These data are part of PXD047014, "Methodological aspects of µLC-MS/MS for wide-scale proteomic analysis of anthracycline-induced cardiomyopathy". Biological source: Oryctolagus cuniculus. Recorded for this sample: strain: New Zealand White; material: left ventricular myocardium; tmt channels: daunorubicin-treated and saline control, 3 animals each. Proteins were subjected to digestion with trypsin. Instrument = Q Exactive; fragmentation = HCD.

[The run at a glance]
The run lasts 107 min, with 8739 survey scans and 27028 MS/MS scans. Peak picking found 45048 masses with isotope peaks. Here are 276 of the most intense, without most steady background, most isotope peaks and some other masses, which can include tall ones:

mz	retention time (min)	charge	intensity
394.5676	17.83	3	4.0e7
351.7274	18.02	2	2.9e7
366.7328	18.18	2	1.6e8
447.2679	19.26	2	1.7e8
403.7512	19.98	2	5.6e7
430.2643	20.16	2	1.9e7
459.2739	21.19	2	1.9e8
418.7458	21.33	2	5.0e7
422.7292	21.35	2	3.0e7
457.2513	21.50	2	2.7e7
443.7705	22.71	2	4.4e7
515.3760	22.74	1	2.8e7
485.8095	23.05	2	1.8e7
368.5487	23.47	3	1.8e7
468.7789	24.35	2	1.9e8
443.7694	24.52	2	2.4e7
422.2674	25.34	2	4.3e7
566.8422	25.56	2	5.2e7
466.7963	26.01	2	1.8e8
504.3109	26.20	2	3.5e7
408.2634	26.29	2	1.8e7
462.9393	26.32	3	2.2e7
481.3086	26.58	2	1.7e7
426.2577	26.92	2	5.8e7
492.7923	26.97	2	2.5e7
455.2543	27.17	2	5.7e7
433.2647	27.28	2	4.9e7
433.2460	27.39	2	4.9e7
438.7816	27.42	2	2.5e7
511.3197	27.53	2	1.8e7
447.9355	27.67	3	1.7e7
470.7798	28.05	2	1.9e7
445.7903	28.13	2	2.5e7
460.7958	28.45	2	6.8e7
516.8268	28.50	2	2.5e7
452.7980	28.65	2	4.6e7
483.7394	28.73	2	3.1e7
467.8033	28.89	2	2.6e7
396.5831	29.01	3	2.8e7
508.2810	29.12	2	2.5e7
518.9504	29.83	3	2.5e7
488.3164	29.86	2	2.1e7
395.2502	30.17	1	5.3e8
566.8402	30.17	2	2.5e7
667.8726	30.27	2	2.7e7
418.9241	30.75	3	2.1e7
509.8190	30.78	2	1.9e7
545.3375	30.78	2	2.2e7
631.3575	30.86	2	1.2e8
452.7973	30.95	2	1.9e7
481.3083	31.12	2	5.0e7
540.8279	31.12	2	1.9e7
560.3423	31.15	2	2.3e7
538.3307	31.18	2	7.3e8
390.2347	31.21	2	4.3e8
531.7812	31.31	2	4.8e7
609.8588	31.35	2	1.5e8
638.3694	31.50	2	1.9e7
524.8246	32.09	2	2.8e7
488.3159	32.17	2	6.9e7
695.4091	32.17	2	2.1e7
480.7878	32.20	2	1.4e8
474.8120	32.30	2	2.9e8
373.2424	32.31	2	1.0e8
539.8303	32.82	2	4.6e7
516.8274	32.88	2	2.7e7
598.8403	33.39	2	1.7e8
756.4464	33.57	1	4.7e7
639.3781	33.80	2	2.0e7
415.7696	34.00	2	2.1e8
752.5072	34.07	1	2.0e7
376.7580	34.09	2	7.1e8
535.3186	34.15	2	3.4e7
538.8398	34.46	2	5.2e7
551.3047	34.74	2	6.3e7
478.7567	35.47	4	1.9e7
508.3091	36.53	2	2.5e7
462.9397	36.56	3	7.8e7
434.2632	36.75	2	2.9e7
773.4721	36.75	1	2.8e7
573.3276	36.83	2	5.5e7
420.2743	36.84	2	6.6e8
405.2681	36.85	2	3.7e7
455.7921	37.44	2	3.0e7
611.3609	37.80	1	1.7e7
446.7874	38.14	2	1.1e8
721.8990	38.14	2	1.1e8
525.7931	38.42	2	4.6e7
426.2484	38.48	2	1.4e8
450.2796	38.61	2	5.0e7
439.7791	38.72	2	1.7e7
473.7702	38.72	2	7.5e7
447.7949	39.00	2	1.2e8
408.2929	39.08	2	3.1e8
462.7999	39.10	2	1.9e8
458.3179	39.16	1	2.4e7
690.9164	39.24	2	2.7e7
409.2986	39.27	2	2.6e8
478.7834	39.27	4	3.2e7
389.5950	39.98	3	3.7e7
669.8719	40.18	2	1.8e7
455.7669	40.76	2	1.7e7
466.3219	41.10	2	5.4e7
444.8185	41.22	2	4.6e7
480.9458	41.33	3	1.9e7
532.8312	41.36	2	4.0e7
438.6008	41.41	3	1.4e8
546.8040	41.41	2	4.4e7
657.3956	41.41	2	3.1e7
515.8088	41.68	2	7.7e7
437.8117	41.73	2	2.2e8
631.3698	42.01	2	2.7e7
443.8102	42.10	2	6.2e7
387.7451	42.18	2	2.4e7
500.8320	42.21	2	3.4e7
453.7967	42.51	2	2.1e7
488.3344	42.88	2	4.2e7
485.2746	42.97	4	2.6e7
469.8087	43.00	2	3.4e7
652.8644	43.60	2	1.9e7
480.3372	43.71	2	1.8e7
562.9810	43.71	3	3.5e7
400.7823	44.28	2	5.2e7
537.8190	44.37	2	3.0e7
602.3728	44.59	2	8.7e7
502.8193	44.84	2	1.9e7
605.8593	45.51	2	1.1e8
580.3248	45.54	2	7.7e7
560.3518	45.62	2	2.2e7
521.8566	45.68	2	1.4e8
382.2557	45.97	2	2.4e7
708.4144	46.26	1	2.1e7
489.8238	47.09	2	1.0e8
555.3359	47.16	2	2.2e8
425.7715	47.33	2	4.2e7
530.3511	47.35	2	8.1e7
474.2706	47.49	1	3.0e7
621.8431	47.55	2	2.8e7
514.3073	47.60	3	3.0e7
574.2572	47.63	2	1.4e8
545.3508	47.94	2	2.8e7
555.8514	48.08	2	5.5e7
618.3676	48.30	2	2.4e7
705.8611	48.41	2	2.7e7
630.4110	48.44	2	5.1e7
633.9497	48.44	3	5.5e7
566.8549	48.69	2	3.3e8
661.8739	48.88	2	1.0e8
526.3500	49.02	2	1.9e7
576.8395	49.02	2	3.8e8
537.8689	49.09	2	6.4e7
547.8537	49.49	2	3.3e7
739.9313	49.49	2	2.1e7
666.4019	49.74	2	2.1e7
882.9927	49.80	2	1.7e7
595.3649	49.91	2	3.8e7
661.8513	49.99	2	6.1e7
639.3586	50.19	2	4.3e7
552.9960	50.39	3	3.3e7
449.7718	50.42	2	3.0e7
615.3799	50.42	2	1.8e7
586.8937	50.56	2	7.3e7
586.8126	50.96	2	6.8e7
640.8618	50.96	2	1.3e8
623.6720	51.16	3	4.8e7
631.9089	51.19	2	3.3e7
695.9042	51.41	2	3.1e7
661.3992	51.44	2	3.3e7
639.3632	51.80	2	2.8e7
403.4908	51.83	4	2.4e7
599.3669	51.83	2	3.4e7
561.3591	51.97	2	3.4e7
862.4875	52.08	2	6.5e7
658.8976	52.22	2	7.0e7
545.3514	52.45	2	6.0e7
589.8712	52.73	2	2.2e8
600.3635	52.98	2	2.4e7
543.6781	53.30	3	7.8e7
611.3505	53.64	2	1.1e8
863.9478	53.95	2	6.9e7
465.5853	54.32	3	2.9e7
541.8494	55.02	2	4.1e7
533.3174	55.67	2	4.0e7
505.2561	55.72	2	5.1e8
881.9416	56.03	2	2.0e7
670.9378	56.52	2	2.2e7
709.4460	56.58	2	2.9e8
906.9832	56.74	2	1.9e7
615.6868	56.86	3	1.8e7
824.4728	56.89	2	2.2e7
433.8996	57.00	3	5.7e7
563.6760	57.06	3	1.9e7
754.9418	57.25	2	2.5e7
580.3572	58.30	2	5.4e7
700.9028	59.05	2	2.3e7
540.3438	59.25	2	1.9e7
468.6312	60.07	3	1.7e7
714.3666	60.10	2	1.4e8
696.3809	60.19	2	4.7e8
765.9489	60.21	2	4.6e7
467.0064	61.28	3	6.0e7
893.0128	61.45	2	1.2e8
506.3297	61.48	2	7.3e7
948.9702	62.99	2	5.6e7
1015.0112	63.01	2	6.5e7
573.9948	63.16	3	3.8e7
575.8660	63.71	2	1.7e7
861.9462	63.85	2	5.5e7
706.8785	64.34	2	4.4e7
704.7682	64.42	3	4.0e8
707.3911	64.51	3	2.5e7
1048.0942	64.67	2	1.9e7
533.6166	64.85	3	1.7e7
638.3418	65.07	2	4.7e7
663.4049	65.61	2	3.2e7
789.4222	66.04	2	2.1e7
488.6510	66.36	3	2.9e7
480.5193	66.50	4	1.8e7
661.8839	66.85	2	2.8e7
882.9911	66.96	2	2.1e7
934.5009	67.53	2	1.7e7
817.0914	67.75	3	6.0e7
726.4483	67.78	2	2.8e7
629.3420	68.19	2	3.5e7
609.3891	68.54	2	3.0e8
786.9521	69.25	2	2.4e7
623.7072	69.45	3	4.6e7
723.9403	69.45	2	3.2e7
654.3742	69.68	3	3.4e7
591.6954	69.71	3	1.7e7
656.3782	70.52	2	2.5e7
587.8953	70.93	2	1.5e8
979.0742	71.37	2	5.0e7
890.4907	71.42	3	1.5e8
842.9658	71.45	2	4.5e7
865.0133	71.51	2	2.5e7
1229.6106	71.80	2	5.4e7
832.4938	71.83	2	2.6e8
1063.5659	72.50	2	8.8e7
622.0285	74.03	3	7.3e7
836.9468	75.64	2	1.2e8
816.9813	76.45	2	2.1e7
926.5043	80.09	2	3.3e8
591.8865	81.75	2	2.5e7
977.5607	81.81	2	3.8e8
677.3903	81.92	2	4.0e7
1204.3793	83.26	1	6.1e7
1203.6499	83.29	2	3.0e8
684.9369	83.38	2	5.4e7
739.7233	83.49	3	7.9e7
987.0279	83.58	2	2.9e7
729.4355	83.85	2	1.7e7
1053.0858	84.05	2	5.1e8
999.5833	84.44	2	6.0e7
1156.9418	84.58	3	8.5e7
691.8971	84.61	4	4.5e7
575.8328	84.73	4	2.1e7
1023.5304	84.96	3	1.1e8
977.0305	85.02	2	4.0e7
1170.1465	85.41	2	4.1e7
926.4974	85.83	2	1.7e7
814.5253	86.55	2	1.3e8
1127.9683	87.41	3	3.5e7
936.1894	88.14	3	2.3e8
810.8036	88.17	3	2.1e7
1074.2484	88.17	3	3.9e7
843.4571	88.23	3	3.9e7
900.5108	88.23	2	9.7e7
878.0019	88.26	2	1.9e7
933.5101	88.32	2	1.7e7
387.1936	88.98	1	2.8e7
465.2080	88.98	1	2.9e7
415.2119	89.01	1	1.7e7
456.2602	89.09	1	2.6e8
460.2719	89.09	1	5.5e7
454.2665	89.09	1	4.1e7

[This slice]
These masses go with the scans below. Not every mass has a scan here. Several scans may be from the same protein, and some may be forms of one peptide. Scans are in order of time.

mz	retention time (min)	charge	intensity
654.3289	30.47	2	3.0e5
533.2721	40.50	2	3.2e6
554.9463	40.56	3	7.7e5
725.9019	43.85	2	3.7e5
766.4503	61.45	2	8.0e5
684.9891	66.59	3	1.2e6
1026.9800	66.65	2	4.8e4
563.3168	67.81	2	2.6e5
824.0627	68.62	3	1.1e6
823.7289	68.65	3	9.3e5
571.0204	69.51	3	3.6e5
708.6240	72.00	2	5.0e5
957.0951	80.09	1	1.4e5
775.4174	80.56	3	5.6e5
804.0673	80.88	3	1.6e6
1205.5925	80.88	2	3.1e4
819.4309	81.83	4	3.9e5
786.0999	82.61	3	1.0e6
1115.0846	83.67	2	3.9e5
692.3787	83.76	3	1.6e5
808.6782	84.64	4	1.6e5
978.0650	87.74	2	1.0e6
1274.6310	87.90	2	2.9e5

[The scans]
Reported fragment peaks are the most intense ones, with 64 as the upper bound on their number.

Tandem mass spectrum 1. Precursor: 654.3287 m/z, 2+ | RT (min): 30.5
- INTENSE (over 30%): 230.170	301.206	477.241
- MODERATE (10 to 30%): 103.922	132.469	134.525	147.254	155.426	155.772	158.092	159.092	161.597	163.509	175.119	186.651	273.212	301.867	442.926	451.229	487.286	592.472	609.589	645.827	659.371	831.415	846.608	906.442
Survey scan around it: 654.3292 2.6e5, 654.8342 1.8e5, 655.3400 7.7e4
Interpretation: no peptide assigned

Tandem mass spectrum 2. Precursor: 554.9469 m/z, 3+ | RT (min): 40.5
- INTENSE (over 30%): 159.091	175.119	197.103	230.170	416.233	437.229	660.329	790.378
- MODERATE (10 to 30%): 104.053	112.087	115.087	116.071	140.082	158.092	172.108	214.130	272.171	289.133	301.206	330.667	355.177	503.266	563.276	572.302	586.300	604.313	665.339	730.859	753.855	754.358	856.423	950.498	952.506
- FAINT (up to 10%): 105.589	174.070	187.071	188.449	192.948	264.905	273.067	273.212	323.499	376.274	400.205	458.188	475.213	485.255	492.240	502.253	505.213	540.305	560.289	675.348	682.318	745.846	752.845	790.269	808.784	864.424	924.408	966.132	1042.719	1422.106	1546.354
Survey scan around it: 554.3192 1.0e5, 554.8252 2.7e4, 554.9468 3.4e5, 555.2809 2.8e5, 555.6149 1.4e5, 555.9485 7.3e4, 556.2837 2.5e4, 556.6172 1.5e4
Interpretation: [TMT6plex]-ADSTADGRPAWMR
Probability: 99%
Close rivals: none close
Protein: Dynein heavy chain C-terminal domain-containing protein (A0A5F9D6B2)
Peaks accounted for: imm. M 104.053, imm. R-NH3 112.087, y1-NH3 158.092, imm. W 159.091, y1 175.119, internal AD 187.071, internal GR 214.130, intact tag 230.170, a1 273.212, y2-NH3 289.133, b1 301.206, y5++ 330.667, internal PAW 355.177, y6-NH3++ 400.205, b2 416.233, y7++ 437.229, y3-NH3 475.213, b3-H2O 485.255, y3 492.240, b8++ 502.253, b3 503.266, y4 563.276, b10++ 586.300, b4 604.313, y5 660.329, b5 675.348, b6 790.378, y7-NH3 856.423

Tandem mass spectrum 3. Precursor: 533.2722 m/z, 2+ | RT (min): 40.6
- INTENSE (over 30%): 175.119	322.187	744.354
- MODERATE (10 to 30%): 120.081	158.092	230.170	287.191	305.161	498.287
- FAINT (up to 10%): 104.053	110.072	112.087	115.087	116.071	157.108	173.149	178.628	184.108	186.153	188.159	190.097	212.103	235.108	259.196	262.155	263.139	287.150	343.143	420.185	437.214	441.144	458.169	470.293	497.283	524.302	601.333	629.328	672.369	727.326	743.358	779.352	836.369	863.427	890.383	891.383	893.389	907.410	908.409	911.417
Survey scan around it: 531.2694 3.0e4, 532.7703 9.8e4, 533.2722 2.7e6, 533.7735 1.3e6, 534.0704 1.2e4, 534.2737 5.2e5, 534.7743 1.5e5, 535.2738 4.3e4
Interpretation: [TMT6plex]-GPNMDFR
Probability: 90%
Close rivals: none close
Protein: Eukaryotic translation initiation factor 4H (EIF4H, G1TE76)
Peaks accounted for: imm. M 104.053, imm. R-NH3 112.087, imm. F 120.081, y1-H2O 157.108, y1-NH3 158.092, y1 175.119, internal PN-CO 184.108, internal PN 212.103, intact tag 230.170, a1 259.196, b1 287.191, y2-NH3 305.161, y2 322.187, internal PNM 343.143, y3-NH3 420.185, y3 437.214, internal PNMD 458.169, a3 470.293, b3 498.287, a4 601.333, b4 629.328, b5-NH3 727.326, b5 744.354, y6 779.352

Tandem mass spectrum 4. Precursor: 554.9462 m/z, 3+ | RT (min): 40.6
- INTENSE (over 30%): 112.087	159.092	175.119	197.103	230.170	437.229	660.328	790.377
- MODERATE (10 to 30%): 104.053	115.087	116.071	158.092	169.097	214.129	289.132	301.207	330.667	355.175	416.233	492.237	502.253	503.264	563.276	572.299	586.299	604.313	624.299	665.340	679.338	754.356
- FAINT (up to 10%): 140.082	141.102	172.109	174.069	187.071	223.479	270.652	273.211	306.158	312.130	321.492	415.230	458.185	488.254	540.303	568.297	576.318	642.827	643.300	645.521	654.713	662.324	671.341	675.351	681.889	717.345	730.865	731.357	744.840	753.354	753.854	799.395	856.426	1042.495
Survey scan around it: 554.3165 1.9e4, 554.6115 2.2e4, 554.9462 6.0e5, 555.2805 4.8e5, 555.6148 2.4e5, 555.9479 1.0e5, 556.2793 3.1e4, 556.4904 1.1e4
Same precursor as scan 2 and at about the same time. The peaks in common include that scan's b8++, b10++, y1, y3, y4, y5, y5++ and y7++.
Interpretation: [TMT6plex]-ADSTADGRPAWMR
Probability: 99%
Close rivals: none close
Protein: Dynein heavy chain C-terminal domain-containing protein (A0A5F9D6B2)
Peaks accounted for: imm. M 104.053, imm. R-NH3 112.087, internal PA-CO 141.102, y1-NH3 158.092, imm. W 159.092, internal PA 169.097, y1 175.119, internal AD 187.071, internal GR 214.129, intact tag 230.170, a1 273.211, y2-NH3 289.132, b1 301.207, y2 306.158, y5++ 330.667, internal PAW 355.175, b2 416.233, y7++ 437.229, y3 492.237, b8++ 502.253, b3 503.264, y4 563.276, a4 576.318, b10++ 586.299, b4 604.313, y11++ 624.299, y5-NH3 643.300, y5 660.328, b5 675.351, b11++ 679.338, b6 790.377, y6-NH3 799.395, y7-NH3 856.426, y9-NH3 1042.495

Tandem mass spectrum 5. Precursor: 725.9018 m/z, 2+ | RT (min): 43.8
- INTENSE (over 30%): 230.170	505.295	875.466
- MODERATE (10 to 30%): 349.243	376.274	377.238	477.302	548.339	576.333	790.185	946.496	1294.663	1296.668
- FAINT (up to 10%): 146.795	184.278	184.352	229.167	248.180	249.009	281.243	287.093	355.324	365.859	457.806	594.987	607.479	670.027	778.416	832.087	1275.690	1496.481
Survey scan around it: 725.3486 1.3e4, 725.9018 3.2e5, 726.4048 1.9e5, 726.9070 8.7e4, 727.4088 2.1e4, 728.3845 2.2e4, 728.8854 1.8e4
Interpretation: [TMT6plex]-FQAPSGEEK[TMT6plex]
Probability: 99%
Close rivals: none close
Protein: Pleckstrin homology domain containing O2 (PLEKHO2, G1TF20)
Peaks accounted for: intact tag 230.170, a1 349.243, y1 376.274, b1 377.238, a2 477.302, b2 505.295, a3 548.339, b3 576.333, y5 778.416, y6 875.466

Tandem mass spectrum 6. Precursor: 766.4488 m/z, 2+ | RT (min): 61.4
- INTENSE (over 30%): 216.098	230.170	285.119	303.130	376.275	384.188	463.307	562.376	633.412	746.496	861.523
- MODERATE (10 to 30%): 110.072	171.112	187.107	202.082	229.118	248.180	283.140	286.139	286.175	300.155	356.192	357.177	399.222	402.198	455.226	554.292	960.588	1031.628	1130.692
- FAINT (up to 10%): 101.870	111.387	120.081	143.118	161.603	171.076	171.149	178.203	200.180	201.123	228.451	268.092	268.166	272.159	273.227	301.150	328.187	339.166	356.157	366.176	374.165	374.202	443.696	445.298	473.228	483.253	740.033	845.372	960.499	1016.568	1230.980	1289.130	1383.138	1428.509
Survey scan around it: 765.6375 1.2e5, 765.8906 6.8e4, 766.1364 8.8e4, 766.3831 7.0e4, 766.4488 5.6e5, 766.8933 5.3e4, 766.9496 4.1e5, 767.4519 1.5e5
Interpretation: TNSVVAVDLAVSK[TMT6plex]
Probability: 99%
Close rivals: none close
Protein: Uncharacterized protein (A0A5F9D681)
Peaks accounted for: internal VA-CO 143.118, internal VA 171.112, internal SV 187.107, internal DL-CO 201.123, internal NS 202.082, b2 216.098, internal DL 229.118, intact tag 230.170, internal SVV-H2O 268.166, internal NSV-H2O 283.140, b3-H2O 285.119, internal AVD 286.139, internal SVV 286.175, internal DLA 300.155, internal NSV 301.150, b3 303.130, internal VDL 328.187, a4 374.202, y1 376.275, b4-H2O 384.188, internal AVDL 399.222, b4 402.198, y2-H2O 445.298, y2 463.307, b5-H2O 483.253, b6-H2O 554.292, y3 562.376, y4 633.412, y5 746.496, y6 861.523, y7 960.588, y8 1031.628, y9 1130.692

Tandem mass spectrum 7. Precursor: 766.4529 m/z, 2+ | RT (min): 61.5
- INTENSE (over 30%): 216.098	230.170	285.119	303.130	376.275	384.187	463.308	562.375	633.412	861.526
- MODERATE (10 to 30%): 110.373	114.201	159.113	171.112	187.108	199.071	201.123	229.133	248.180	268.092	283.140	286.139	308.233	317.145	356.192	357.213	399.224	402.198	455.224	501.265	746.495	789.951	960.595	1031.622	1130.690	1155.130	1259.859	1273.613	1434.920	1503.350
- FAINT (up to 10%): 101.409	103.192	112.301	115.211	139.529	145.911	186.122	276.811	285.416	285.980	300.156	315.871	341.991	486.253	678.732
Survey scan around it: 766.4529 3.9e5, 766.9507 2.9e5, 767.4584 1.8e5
Same precursor as scan 6 and at about the same time. Shared peaks include scan 6's y2, y3, y4, y5, y6, y7, y8 and y9.
Interpretation: TNSVVAVDLAVSK[TMT6plex]
Probability: 99%
Close rivals: none close
Protein: Uncharacterized protein (A0A5F9D681)
Peaks accounted for: internal SV-CO 159.113, internal VA 171.112, internal SV 187.108, b2-NH3 199.071, b2 216.098, intact tag 230.170, b3-H2O 285.119, internal AVD 286.139, internal DLA 300.156, b3 303.130, internal SVVA 357.213, y1 376.275, b4-H2O 384.187, internal AVDL 399.224, b4 402.198, y2 463.308, b5 501.265, y3 562.375, y4 633.412, y5 746.495, y6 861.526, y7 960.595, y8 1031.622, y9 1130.690

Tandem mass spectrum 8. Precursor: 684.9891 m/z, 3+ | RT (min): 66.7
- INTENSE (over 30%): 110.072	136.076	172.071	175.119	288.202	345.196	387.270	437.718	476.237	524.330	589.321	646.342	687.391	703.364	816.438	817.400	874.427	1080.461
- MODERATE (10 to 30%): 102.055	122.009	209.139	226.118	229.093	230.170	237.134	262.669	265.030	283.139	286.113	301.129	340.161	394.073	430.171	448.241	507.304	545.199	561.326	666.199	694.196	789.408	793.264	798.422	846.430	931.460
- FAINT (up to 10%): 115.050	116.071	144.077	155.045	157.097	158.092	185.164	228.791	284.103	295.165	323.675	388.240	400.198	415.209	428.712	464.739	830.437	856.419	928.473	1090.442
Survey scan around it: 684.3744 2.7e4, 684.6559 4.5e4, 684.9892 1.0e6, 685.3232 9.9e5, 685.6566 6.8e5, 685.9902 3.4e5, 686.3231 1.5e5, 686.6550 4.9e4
Interpretation: [TMT6plex]-DMLGGNGVC[Methylthio]DEYHVIR
Probability: 99%
Close rivals: none close
Protein: Glutaryl-CoA dehydrogenase, mitochondrial (GCDH, G1T2E6)
Peaks accounted for: imm. E 102.055, imm. H 110.072, internal GG 115.050, imm. Y 136.076, internal GN-CO 144.077, internal GV 157.097, y1-NH3 158.092, internal GN 172.071, y1 175.119, internal HV-CO 209.139, internal GGN 229.093, intact tag 230.170, internal HV 237.134, y4++ 262.669, internal C[Methylthio]D 265.030, internal GGNG 286.113, y2 288.202, internal YH 301.129, b1 345.196, y3 387.270, internal C[Methylthio]DE 394.073, internal YHV 400.198, internal EYH 430.171, a2 448.241, b2 476.237, y4-NH3 507.304, y4 524.330, internal DEYH 545.199, a3 561.326, b3 589.321, b4 646.342, y5 687.391, b5 703.364, a6 789.408, y6-H2O 798.422, y6 816.438, b6 817.400, a7 846.430, b7-H2O 856.419, b7 874.427, y7 931.460, y8 1080.461

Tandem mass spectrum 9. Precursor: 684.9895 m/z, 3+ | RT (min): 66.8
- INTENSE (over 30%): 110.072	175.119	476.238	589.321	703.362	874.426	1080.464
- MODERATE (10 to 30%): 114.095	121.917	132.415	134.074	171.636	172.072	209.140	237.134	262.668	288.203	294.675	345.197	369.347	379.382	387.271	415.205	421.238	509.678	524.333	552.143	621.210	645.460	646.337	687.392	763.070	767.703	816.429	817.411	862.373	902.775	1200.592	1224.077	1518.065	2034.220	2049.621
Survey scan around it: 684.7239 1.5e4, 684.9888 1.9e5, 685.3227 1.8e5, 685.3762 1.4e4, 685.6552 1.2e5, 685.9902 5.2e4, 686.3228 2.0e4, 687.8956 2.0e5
Same precursor as scan 8 and at about the same time. Shared peaks include scan 8's y1, y2, y3, y4, y4++, y5, y6 and y8.
Interpretation: [TMT6plex]-DMLGGNGVC[Methylthio]DEYHVIR
Probability: 99%
Close rivals: none close
Protein: Glutaryl-CoA dehydrogenase, mitochondrial (GCDH, G1T2E6)
Peaks accounted for: imm. H 110.072, internal GN 172.072, y1 175.119, internal HV-CO 209.140, internal HV 237.134, y4++ 262.668, y2 288.203, b1 345.197, y3 387.271, b2 476.238, y4 524.333, b3 589.321, b4 646.337, y5 687.392, b5 703.362, y6 816.429, b6 817.411, b7 874.426, y8 1080.464

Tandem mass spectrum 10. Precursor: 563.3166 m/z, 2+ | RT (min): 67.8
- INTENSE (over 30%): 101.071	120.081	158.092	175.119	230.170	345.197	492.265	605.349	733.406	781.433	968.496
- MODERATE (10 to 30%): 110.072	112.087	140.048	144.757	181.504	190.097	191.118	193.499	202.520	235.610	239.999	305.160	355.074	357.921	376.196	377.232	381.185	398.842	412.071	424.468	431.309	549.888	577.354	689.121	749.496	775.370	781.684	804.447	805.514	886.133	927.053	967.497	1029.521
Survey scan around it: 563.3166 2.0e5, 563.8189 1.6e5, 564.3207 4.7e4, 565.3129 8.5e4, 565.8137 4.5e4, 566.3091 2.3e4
Interpretation: [TMT6plex]-DFLQAFR
Probability: 85%
Close rivals: none close
Protein: Mitochondrial GTPase 1 (MTG1, G1SDE1)
Peaks accounted for: imm. Q 101.071, imm. R-NH3 112.087, imm. F 120.081, y1-NH3 158.092, y1 175.119, intact tag 230.170, y2-NH3 305.160, b1 345.197, y3-NH3 376.196, b2 492.265, a3 577.354, b3 605.349, b4 733.406, y6 781.433, b5 804.447

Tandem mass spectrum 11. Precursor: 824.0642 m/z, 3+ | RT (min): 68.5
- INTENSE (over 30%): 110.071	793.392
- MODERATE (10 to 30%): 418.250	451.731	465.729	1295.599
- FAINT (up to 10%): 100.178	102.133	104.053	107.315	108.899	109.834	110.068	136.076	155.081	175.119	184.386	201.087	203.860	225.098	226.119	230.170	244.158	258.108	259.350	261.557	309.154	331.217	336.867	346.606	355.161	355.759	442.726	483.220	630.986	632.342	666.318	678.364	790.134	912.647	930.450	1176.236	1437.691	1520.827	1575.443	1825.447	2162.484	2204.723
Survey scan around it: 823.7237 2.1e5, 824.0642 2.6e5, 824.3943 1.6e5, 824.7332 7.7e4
Interpretation: [TMT6plex]-TSPYDHMLPGAEQFAEYAGR with an M+1 precursor
Probability: 90%
Close rivals: none close
Protein: Sulfurtransferase (G1TED0)
Peaks accounted for: imm. M 104.053, imm. H 110.071, imm. Y 136.076, internal PG 155.081, y1 175.119, internal AE 201.087, internal PGA 226.119, intact tag 230.170, internal EQ 258.108, b1 331.217, internal PGAE 355.161, b2 418.250, b6++ 465.729, internal PGAEQ 483.220, y6 666.318, b4 678.364, b5 793.392, b6 930.450, y12 1295.599

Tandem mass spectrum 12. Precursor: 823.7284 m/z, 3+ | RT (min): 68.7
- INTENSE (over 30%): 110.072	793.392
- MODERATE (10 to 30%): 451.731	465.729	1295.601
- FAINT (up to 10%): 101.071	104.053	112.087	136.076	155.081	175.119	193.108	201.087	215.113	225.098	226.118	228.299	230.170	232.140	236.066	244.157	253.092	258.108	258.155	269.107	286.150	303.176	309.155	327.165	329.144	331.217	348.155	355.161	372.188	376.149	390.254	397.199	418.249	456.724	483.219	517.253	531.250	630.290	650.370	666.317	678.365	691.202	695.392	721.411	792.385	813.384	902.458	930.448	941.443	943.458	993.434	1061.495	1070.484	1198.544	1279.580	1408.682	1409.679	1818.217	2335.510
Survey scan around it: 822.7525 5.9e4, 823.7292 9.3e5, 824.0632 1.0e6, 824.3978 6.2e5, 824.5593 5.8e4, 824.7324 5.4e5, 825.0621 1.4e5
Interpretation: [TMT6plex]-TSPYDHMLPGAEQFAEYAGR
Probability: 99%
Close rivals: none close
Protein: Sulfurtransferase (G1TED0)
Peaks accounted for: imm. Q 101.071, imm. M 104.053, imm. H 110.072, imm. R-NH3 112.087, imm. Y 136.076, internal PG 155.081, y1 175.119, internal AE 201.087, y2-NH3 215.113, internal DH-CO 225.098, internal PGA 226.118, intact tag 230.170, y2 232.140, internal DH 253.092, internal EQ 258.108, internal HM 269.107, y3-NH3 286.150, y3 303.176, internal AEQ 329.144, b1 331.217, internal SPY 348.155, internal PGAE 355.161, internal PYD 376.149, a2 390.254, b2 418.249, b6-H2O++ 456.724, b6++ 465.729, internal PGAEQ 483.219, b7++ 531.250, internal PGAEQF 630.290, a4 650.370, y6 666.317, b4 678.365, b5 793.392, y7 813.384, a6 902.458, b6 930.448, y8 941.443, b7 1061.495, y9 1070.484, y11 1198.544, y12 1295.601, y13 1408.682, y13 isotope 1409.679

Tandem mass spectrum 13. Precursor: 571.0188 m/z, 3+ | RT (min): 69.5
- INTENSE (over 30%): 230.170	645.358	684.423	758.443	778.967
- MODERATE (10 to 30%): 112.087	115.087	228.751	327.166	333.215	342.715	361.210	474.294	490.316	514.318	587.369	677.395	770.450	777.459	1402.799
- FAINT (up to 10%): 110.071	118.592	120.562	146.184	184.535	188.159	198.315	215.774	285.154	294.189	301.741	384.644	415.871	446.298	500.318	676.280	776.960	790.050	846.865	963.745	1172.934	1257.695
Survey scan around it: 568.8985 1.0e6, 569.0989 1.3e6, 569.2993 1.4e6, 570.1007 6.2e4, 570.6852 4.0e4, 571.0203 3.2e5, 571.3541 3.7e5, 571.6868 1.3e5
Interpretation: [TMT6plex]-MLGNLLRPPNK[TMT6plex]
Probability: 99%
Close rivals: none close
Protein: Bifunctional coenzyme A synthase (COASY, G1T8Y0)
Peaks accounted for: imm. R-NH3 112.087, intact tag 230.170, internal LGN 285.154, y3++ 294.189, a1 333.215, y4++ 342.715, b1 361.210, a2 446.298, b2 474.294, y2 490.316, b7++ 514.318, y3 587.369, b4 645.358, y4 684.423, b5 758.443

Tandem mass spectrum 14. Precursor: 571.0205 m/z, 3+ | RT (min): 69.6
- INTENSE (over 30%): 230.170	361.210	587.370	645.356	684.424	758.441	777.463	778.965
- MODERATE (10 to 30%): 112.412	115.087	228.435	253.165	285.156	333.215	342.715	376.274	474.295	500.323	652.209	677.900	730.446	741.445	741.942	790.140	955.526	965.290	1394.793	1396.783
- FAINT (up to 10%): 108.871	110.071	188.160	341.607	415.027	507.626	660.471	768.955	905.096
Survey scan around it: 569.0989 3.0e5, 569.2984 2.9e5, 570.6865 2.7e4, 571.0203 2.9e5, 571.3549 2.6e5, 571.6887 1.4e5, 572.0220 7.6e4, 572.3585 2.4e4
The same precursor as scan 13 and at about the same time. The peaks in common include that scan's b1, b2, b4, b5, y3, y4 and y4++.
Interpretation: [TMT6plex]-MLGNLLRPPNK[TMT6plex]
Probability: 99%
Close rivals: none close
Protein: Bifunctional coenzyme A synthase (COASY, G1T8Y0)
Peaks accounted for: intact tag 230.170, internal LGN 285.156, a1 333.215, y4++ 342.715, b1 361.210, y1 376.274, b2 474.295, y3 587.370, b4 645.356, y4 684.424, a5 730.446, b5 758.441

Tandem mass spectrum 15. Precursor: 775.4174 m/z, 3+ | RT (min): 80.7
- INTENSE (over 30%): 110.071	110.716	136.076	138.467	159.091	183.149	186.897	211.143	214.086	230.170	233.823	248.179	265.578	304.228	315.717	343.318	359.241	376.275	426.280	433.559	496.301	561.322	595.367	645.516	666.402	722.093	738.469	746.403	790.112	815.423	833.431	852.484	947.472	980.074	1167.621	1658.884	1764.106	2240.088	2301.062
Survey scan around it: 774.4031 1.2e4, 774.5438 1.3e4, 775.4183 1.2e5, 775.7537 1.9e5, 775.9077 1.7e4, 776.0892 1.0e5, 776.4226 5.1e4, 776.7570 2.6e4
Interpretation: [TMT6plex]-PAYQGSNPISDLWAVHALR
Probability: 99%
Close rivals: none close
Protein: Hydroxyacid-oxoacid transhydrogenase, mitochondrial (ADHFE1, G1SUY8)
Peaks accounted for: imm. H 110.071, imm. Y 136.076, imm. W 159.091, internal PI-CO 183.149, internal PI 211.143, intact tag 230.170, y3 359.241, y4 496.301, b3 561.322, y5 595.367, y6 666.402, b5 746.403, b6-H2O 815.423, b6 833.431, y7 852.484, b7 947.472, y10 1167.621

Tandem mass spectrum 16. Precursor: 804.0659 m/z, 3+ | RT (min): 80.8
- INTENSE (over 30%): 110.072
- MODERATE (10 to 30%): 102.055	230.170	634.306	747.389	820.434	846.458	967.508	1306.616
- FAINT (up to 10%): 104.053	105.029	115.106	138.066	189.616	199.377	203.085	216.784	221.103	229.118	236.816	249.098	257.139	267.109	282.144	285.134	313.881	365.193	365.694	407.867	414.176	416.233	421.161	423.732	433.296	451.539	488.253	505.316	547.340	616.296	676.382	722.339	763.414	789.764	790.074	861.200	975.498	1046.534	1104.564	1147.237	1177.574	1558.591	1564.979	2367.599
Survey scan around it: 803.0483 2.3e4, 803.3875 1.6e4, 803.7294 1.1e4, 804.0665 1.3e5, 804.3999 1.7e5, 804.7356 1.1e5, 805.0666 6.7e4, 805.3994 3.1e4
Interpretation: [TMT6plex]-EGMSIVEAMEHFGSENGK[TMT6plex]
Probability: 99%
Close rivals: none close
Protein: Peptidyl-prolyl cis-trans isomerase A (PPIA, Q9TTC6)
Peaks accounted for: imm. E 102.055, imm. M 104.053, imm. H 110.072, internal AM 203.085, internal VE 229.118, intact tag 230.170, internal EH-H2O 249.098, internal HF-CO 257.139, internal EH 267.109, internal HF 285.134, internal EHF 414.176, b2 416.233, y2 433.296, y3 547.340, b4-H2O 616.296, b4 634.306, y4 676.382, b11++ 722.339, b5 747.389, y5 763.414, y6 820.434, b6 846.458, y7 967.508, b7 975.498, b8 1046.534, y8 1104.564, b9 1177.574, b10 1306.616

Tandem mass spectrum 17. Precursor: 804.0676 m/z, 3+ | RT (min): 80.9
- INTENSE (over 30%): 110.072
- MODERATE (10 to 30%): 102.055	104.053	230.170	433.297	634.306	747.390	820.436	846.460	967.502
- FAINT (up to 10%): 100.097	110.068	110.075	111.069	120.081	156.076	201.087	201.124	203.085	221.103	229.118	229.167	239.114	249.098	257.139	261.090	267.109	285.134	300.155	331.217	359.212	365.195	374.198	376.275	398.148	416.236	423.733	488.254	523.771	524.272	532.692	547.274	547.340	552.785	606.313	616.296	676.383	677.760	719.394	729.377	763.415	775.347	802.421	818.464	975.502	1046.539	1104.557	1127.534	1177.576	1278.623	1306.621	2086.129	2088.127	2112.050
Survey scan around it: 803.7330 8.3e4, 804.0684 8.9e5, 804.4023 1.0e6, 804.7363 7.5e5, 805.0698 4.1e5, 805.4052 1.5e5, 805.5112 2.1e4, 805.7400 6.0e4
Same precursor as scan 16 and at about the same time. Recurring here: that scan's b10, y2, y3, y4, y5, y6, y7 and y8.
Interpretation: [TMT6plex]-EGMSIVEAMEHFGSENGK[TMT6plex]
Probability: 99%
Close rivals: none close
Protein: Peptidyl-prolyl cis-trans isomerase A (PPIA, Q9TTC6)
Peaks accounted for: imm. E 102.055, imm. M 104.053, imm. H 110.072, imm. F 120.081, internal EA 201.087, internal SI 201.124, internal AM 203.085, internal VE 229.118, intact tag 230.170, internal EH-CO 239.114, internal EH-H2O 249.098, internal HF-CO 257.139, internal ME 261.090, internal EH 267.109, internal HF 285.134, internal VEA 300.155, a1 331.217, b1 359.212, y1 376.275, internal MEH 398.148, b2 416.236, y2 433.297, b3 547.274, y3 547.340, y8++ 552.785, a4 606.313, b4-H2O 616.296, b4 634.306, y4 676.383, a5 719.394, b5-H2O 729.377, b5 747.390, y5 763.415, y6-H2O 802.421, a6 818.464, y6 820.436, b6 846.460, y7 967.502, b7 975.502, b8 1046.539, y8 1104.557, b9 1177.576, a10 1278.623, b10 1306.621

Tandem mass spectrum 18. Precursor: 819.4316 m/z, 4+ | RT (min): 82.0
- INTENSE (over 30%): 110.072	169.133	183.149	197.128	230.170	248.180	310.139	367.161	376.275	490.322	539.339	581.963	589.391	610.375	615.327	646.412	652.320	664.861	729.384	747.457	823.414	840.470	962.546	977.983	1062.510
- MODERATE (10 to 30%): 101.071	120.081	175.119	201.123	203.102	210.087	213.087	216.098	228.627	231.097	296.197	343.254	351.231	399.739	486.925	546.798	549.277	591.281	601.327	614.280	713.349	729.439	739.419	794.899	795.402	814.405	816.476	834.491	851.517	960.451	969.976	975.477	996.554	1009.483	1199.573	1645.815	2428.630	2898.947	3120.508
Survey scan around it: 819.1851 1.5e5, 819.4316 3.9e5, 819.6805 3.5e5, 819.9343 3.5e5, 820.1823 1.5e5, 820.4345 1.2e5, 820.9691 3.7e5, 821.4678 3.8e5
Interpretation: [TMT6plex]-IFVGTSQVPVVFENTDLHSYVVMNHGR
Probability: 99%
Close rivals: none close
Protein: Uncharacterized protein (A0A5F9D681)
Peaks accounted for: imm. Q 101.071, imm. H 110.072, imm. F 120.081, y1 175.119, intact tag 230.170, internal VPV 296.197, b1 343.254, b2 490.322, b3 589.391, y15+++ 591.281, y5 614.280, b4 646.412, y6 713.349, b5-H2O 729.439, b5 747.457, y7-NH3 795.402, y21+++ 814.405, b6-H2O 816.476, b6 834.491, b7 962.546, y8 975.477, y17++ 1009.483, y9 1062.510, y10 1199.573

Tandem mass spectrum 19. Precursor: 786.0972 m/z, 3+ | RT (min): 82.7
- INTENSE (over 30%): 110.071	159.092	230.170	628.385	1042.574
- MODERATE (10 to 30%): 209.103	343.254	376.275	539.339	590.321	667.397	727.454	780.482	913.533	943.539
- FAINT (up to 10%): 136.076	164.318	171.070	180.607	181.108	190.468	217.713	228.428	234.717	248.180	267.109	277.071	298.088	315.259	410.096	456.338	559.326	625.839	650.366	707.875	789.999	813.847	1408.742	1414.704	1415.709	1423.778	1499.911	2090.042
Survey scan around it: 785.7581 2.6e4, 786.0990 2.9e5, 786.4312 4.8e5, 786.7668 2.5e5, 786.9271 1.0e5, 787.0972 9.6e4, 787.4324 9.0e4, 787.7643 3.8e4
Interpretation: [TMT6plex]-LGIDVWEHAYYLQYK[TMT6plex]
Probability: 98%
Close rivals: none close
Protein: Superoxide dismutase [Mn], mitochondrial (SOD2, P41982)
Peaks accounted for: imm. H 110.071, imm. Y 136.076, imm. W 159.092, internal HA-CO 181.108, internal HA 209.103, intact tag 230.170, internal EH 267.109, a1 315.259, b1 343.254, y1 376.275, y2 539.339, b8++ 590.321, b9++ 625.839, b4 628.385, y3-NH3 650.366, y3 667.397, b5 727.454, y4 780.482, b6 913.533, y5 943.539, b7 1042.574

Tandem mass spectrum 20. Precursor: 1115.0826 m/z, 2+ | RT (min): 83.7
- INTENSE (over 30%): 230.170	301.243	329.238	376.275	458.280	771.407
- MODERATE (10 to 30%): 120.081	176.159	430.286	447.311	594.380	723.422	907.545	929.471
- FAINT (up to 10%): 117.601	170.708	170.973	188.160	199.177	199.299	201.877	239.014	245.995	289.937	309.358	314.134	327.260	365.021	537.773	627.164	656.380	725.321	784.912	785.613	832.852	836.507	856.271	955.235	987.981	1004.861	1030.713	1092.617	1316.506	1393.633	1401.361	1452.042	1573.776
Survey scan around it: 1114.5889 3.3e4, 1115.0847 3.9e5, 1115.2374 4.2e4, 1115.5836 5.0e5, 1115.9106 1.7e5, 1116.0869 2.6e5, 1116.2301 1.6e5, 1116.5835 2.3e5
Interpretation: [TMT6plex]-VEPTDASFMDAIEFAK[TMT6plex]
Probability: 99%
Close rivals: none close
Protein: Hydroxyacid-oxoacid transhydrogenase, mitochondrial (ADHFE1, G1SUY8)
Peaks accounted for: imm. F 120.081, intact tag 230.170, a1 301.243, internal PTD 314.134, b1 329.238, y1 376.275, a2 430.286, y2 447.311, b2 458.280, y3 594.380, b4 656.380, y4 723.422, b5 771.407, y5 836.507, y6 907.545, b7 929.471, y12 1573.776

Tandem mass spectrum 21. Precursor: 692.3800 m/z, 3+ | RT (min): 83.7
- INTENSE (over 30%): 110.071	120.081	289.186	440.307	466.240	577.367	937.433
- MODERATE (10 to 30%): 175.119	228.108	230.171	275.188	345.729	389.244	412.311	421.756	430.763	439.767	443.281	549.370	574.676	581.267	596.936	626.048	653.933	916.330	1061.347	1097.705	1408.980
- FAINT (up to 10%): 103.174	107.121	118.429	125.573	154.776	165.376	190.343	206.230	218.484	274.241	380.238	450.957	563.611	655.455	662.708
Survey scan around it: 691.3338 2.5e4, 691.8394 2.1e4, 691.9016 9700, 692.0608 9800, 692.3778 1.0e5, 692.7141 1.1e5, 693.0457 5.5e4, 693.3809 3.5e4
Interpretation: [TMT6plex]-PLHISTFINELDSGFR
Probability: 99%
Close rivals: none close
Protein: Translin (TSN, G1U7Q6)
Peaks accounted for: imm. H 110.071, imm. F 120.081, y1 175.119, intact tag 230.171, b3++ 289.186, b4++ 345.729, b5-H2O++ 380.238, b5++ 389.244, a2 412.311, b6-H2O++ 430.763, b6++ 439.767, b2 440.307, y4 466.240, a3 549.370, b3 577.367, y5 581.267, y8 937.433

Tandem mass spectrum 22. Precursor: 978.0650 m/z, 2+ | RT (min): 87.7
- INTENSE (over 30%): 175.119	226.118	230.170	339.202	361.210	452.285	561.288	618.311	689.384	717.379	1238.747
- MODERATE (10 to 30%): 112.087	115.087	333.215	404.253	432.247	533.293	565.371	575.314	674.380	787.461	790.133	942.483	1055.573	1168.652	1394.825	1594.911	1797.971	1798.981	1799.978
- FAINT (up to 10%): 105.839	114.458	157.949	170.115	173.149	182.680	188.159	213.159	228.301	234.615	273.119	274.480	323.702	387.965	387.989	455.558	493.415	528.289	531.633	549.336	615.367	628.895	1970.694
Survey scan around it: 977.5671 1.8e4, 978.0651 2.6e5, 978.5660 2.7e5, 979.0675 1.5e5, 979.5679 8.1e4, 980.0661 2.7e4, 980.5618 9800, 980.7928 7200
Interpretation: [TMT6plex]-MAEGVPQLLIVLTADR
Probability: 99%
Close rivals: none close
Protein: VWFA domain-containing protein (A0A5F9C4J3)
Peaks accounted for: imm. R-NH3 112.087, y1 175.119, internal IV 213.159, internal PQ 226.118, intact tag 230.170, y2-NH3 273.119, a1 333.215, internal PQL 339.202, b1 361.210, a2 404.253, b2 432.247, internal PQLL 452.285, a3 533.293, b3 561.288, internal PQLLI 565.371, y5 575.314, b4 618.311, y6 674.380, a5 689.384, b5 717.379, y7 787.461, b7 942.483, b8 1055.573, b9 1168.652, y11 1238.747, y13 1394.825, y15 1594.911

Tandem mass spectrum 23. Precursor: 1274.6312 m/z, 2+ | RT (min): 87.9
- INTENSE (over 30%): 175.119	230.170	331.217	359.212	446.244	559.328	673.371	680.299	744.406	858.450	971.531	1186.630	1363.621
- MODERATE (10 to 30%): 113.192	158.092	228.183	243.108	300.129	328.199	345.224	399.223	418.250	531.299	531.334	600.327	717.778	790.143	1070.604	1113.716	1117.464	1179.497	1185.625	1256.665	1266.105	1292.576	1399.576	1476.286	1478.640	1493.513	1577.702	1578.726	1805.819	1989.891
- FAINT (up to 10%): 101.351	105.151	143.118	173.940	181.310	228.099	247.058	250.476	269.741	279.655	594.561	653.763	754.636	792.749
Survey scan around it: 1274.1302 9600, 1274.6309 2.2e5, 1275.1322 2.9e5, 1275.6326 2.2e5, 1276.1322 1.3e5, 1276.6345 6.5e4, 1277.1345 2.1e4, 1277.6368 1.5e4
Interpretation: [TMT6plex]-ESLNANIVDAINQAADC[Methylthio]WGIR
Probability: 99%
Close rivals: none close
Protein: Stomatin-like protein 2, mitochondrial (STOML2, G1SR13)
Peaks accounted for: y1-NH3 158.092, y1 175.119, intact tag 230.170, internal NQ 243.108, internal NAN 300.129, y3-NH3 328.199, a1 331.217, y3 345.224, b1 359.212, internal IVDA 399.223, a2 418.250, b2 446.244, y4 531.299, a3 531.334, b3 559.328, b4 673.371, y5 680.299, b5 744.406, b6 858.450, b7 971.531, b8 1070.604, y10 1179.497, b9 1185.625, b9 isotope 1186.630, b10 1256.665, prec-NH3++ 1266.105, y11 1292.576, y12 1363.621, y13 1478.640, y14 1577.702

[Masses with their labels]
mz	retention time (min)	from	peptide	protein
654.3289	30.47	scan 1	not assigned	-
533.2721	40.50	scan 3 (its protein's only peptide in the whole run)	[TMT6plex]-GPNMDFR	EIF4H (rests on one peptide)
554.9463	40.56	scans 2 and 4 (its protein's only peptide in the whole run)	[TMT6plex]-ADSTADGRPAWMR	Dynein heavy chain C-terminal domain-containing protein (A0A5F9D6B2) (rests on one peptide)
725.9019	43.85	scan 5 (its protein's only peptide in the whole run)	[TMT6plex]-FQAPSGEEK[TMT6plex]	PLEKHO2 (rests on one peptide)
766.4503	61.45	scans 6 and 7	TNSVVAVDLAVSK[TMT6plex]	Uncharacterized protein (A0A5F9D681)
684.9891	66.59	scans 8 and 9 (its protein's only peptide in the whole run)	[TMT6plex]-DMLGGNGVC[Methylthio]DEYHVIR	GCDH (rests on one peptide)
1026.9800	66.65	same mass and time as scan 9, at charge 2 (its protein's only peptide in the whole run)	[TMT6plex]-DMLGGNGVC[Methylthio]DEYHVIR	GCDH (rests on one peptide)
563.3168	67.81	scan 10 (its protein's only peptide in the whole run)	[TMT6plex]-DFLQAFR	MTG1 (rests on one peptide)
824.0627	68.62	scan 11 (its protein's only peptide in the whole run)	[TMT6plex]-TSPYDHMLPGAEQFAEYAGR with an M+1 precursor	Sulfurtransferase (G1TED0) (rests on one peptide)
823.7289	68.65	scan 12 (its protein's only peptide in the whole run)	[TMT6plex]-TSPYDHMLPGAEQFAEYAGR	Sulfurtransferase (G1TED0) (rests on one peptide)
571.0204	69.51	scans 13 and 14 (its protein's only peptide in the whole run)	[TMT6plex]-MLGNLLRPPNK[TMT6plex]	COASY (rests on one peptide)
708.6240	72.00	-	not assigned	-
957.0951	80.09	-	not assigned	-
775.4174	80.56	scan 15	[TMT6plex]-PAYQGSNPISDLWAVHALR	ADHFE1
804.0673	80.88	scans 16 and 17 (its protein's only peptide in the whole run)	[TMT6plex]-EGMSIVEAMEHFGSENGK[TMT6plex]	PPIA (rests on one peptide)
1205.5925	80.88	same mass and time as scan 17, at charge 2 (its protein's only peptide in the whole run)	[TMT6plex]-EGMSIVEAMEHFGSENGK[TMT6plex]	PPIA (rests on one peptide)
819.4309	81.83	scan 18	[TMT6plex]-IFVGTSQVPVVFENTDLHSYVVMNHGR	Uncharacterized protein (A0A5F9D681)
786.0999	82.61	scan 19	[TMT6plex]-LGIDVWEHAYYLQYK[TMT6plex]	SOD2
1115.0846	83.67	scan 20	[TMT6plex]-VEPTDASFMDAIEFAK[TMT6plex]	ADHFE1
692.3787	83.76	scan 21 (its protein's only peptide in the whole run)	[TMT6plex]-PLHISTFINELDSGFR	TSN (rests on one peptide)
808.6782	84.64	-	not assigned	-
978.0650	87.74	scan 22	[TMT6plex]-MAEGVPQLLIVLTADR	VWFA domain-containing protein (A0A5F9C4J3)
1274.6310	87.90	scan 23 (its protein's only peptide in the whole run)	[TMT6plex]-ESLNANIVDAINQAADC[Methylthio]WGIR	STOML2 (rests on one peptide)

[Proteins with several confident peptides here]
- Scans 6, 7 and 18: 2 peptides of Uncharacterized protein (A0A5F9D681). These scans cover residues 261-287 and 923-935 of its 1000 residues.
- Scans 15 and 20: 2 peptides of Hydroxyacid-oxoacid transhydrogenase, mitochondrial (ADHFE1, G1SUY8). These scans cover residues 64-79 and 222-240 of its 395 residues.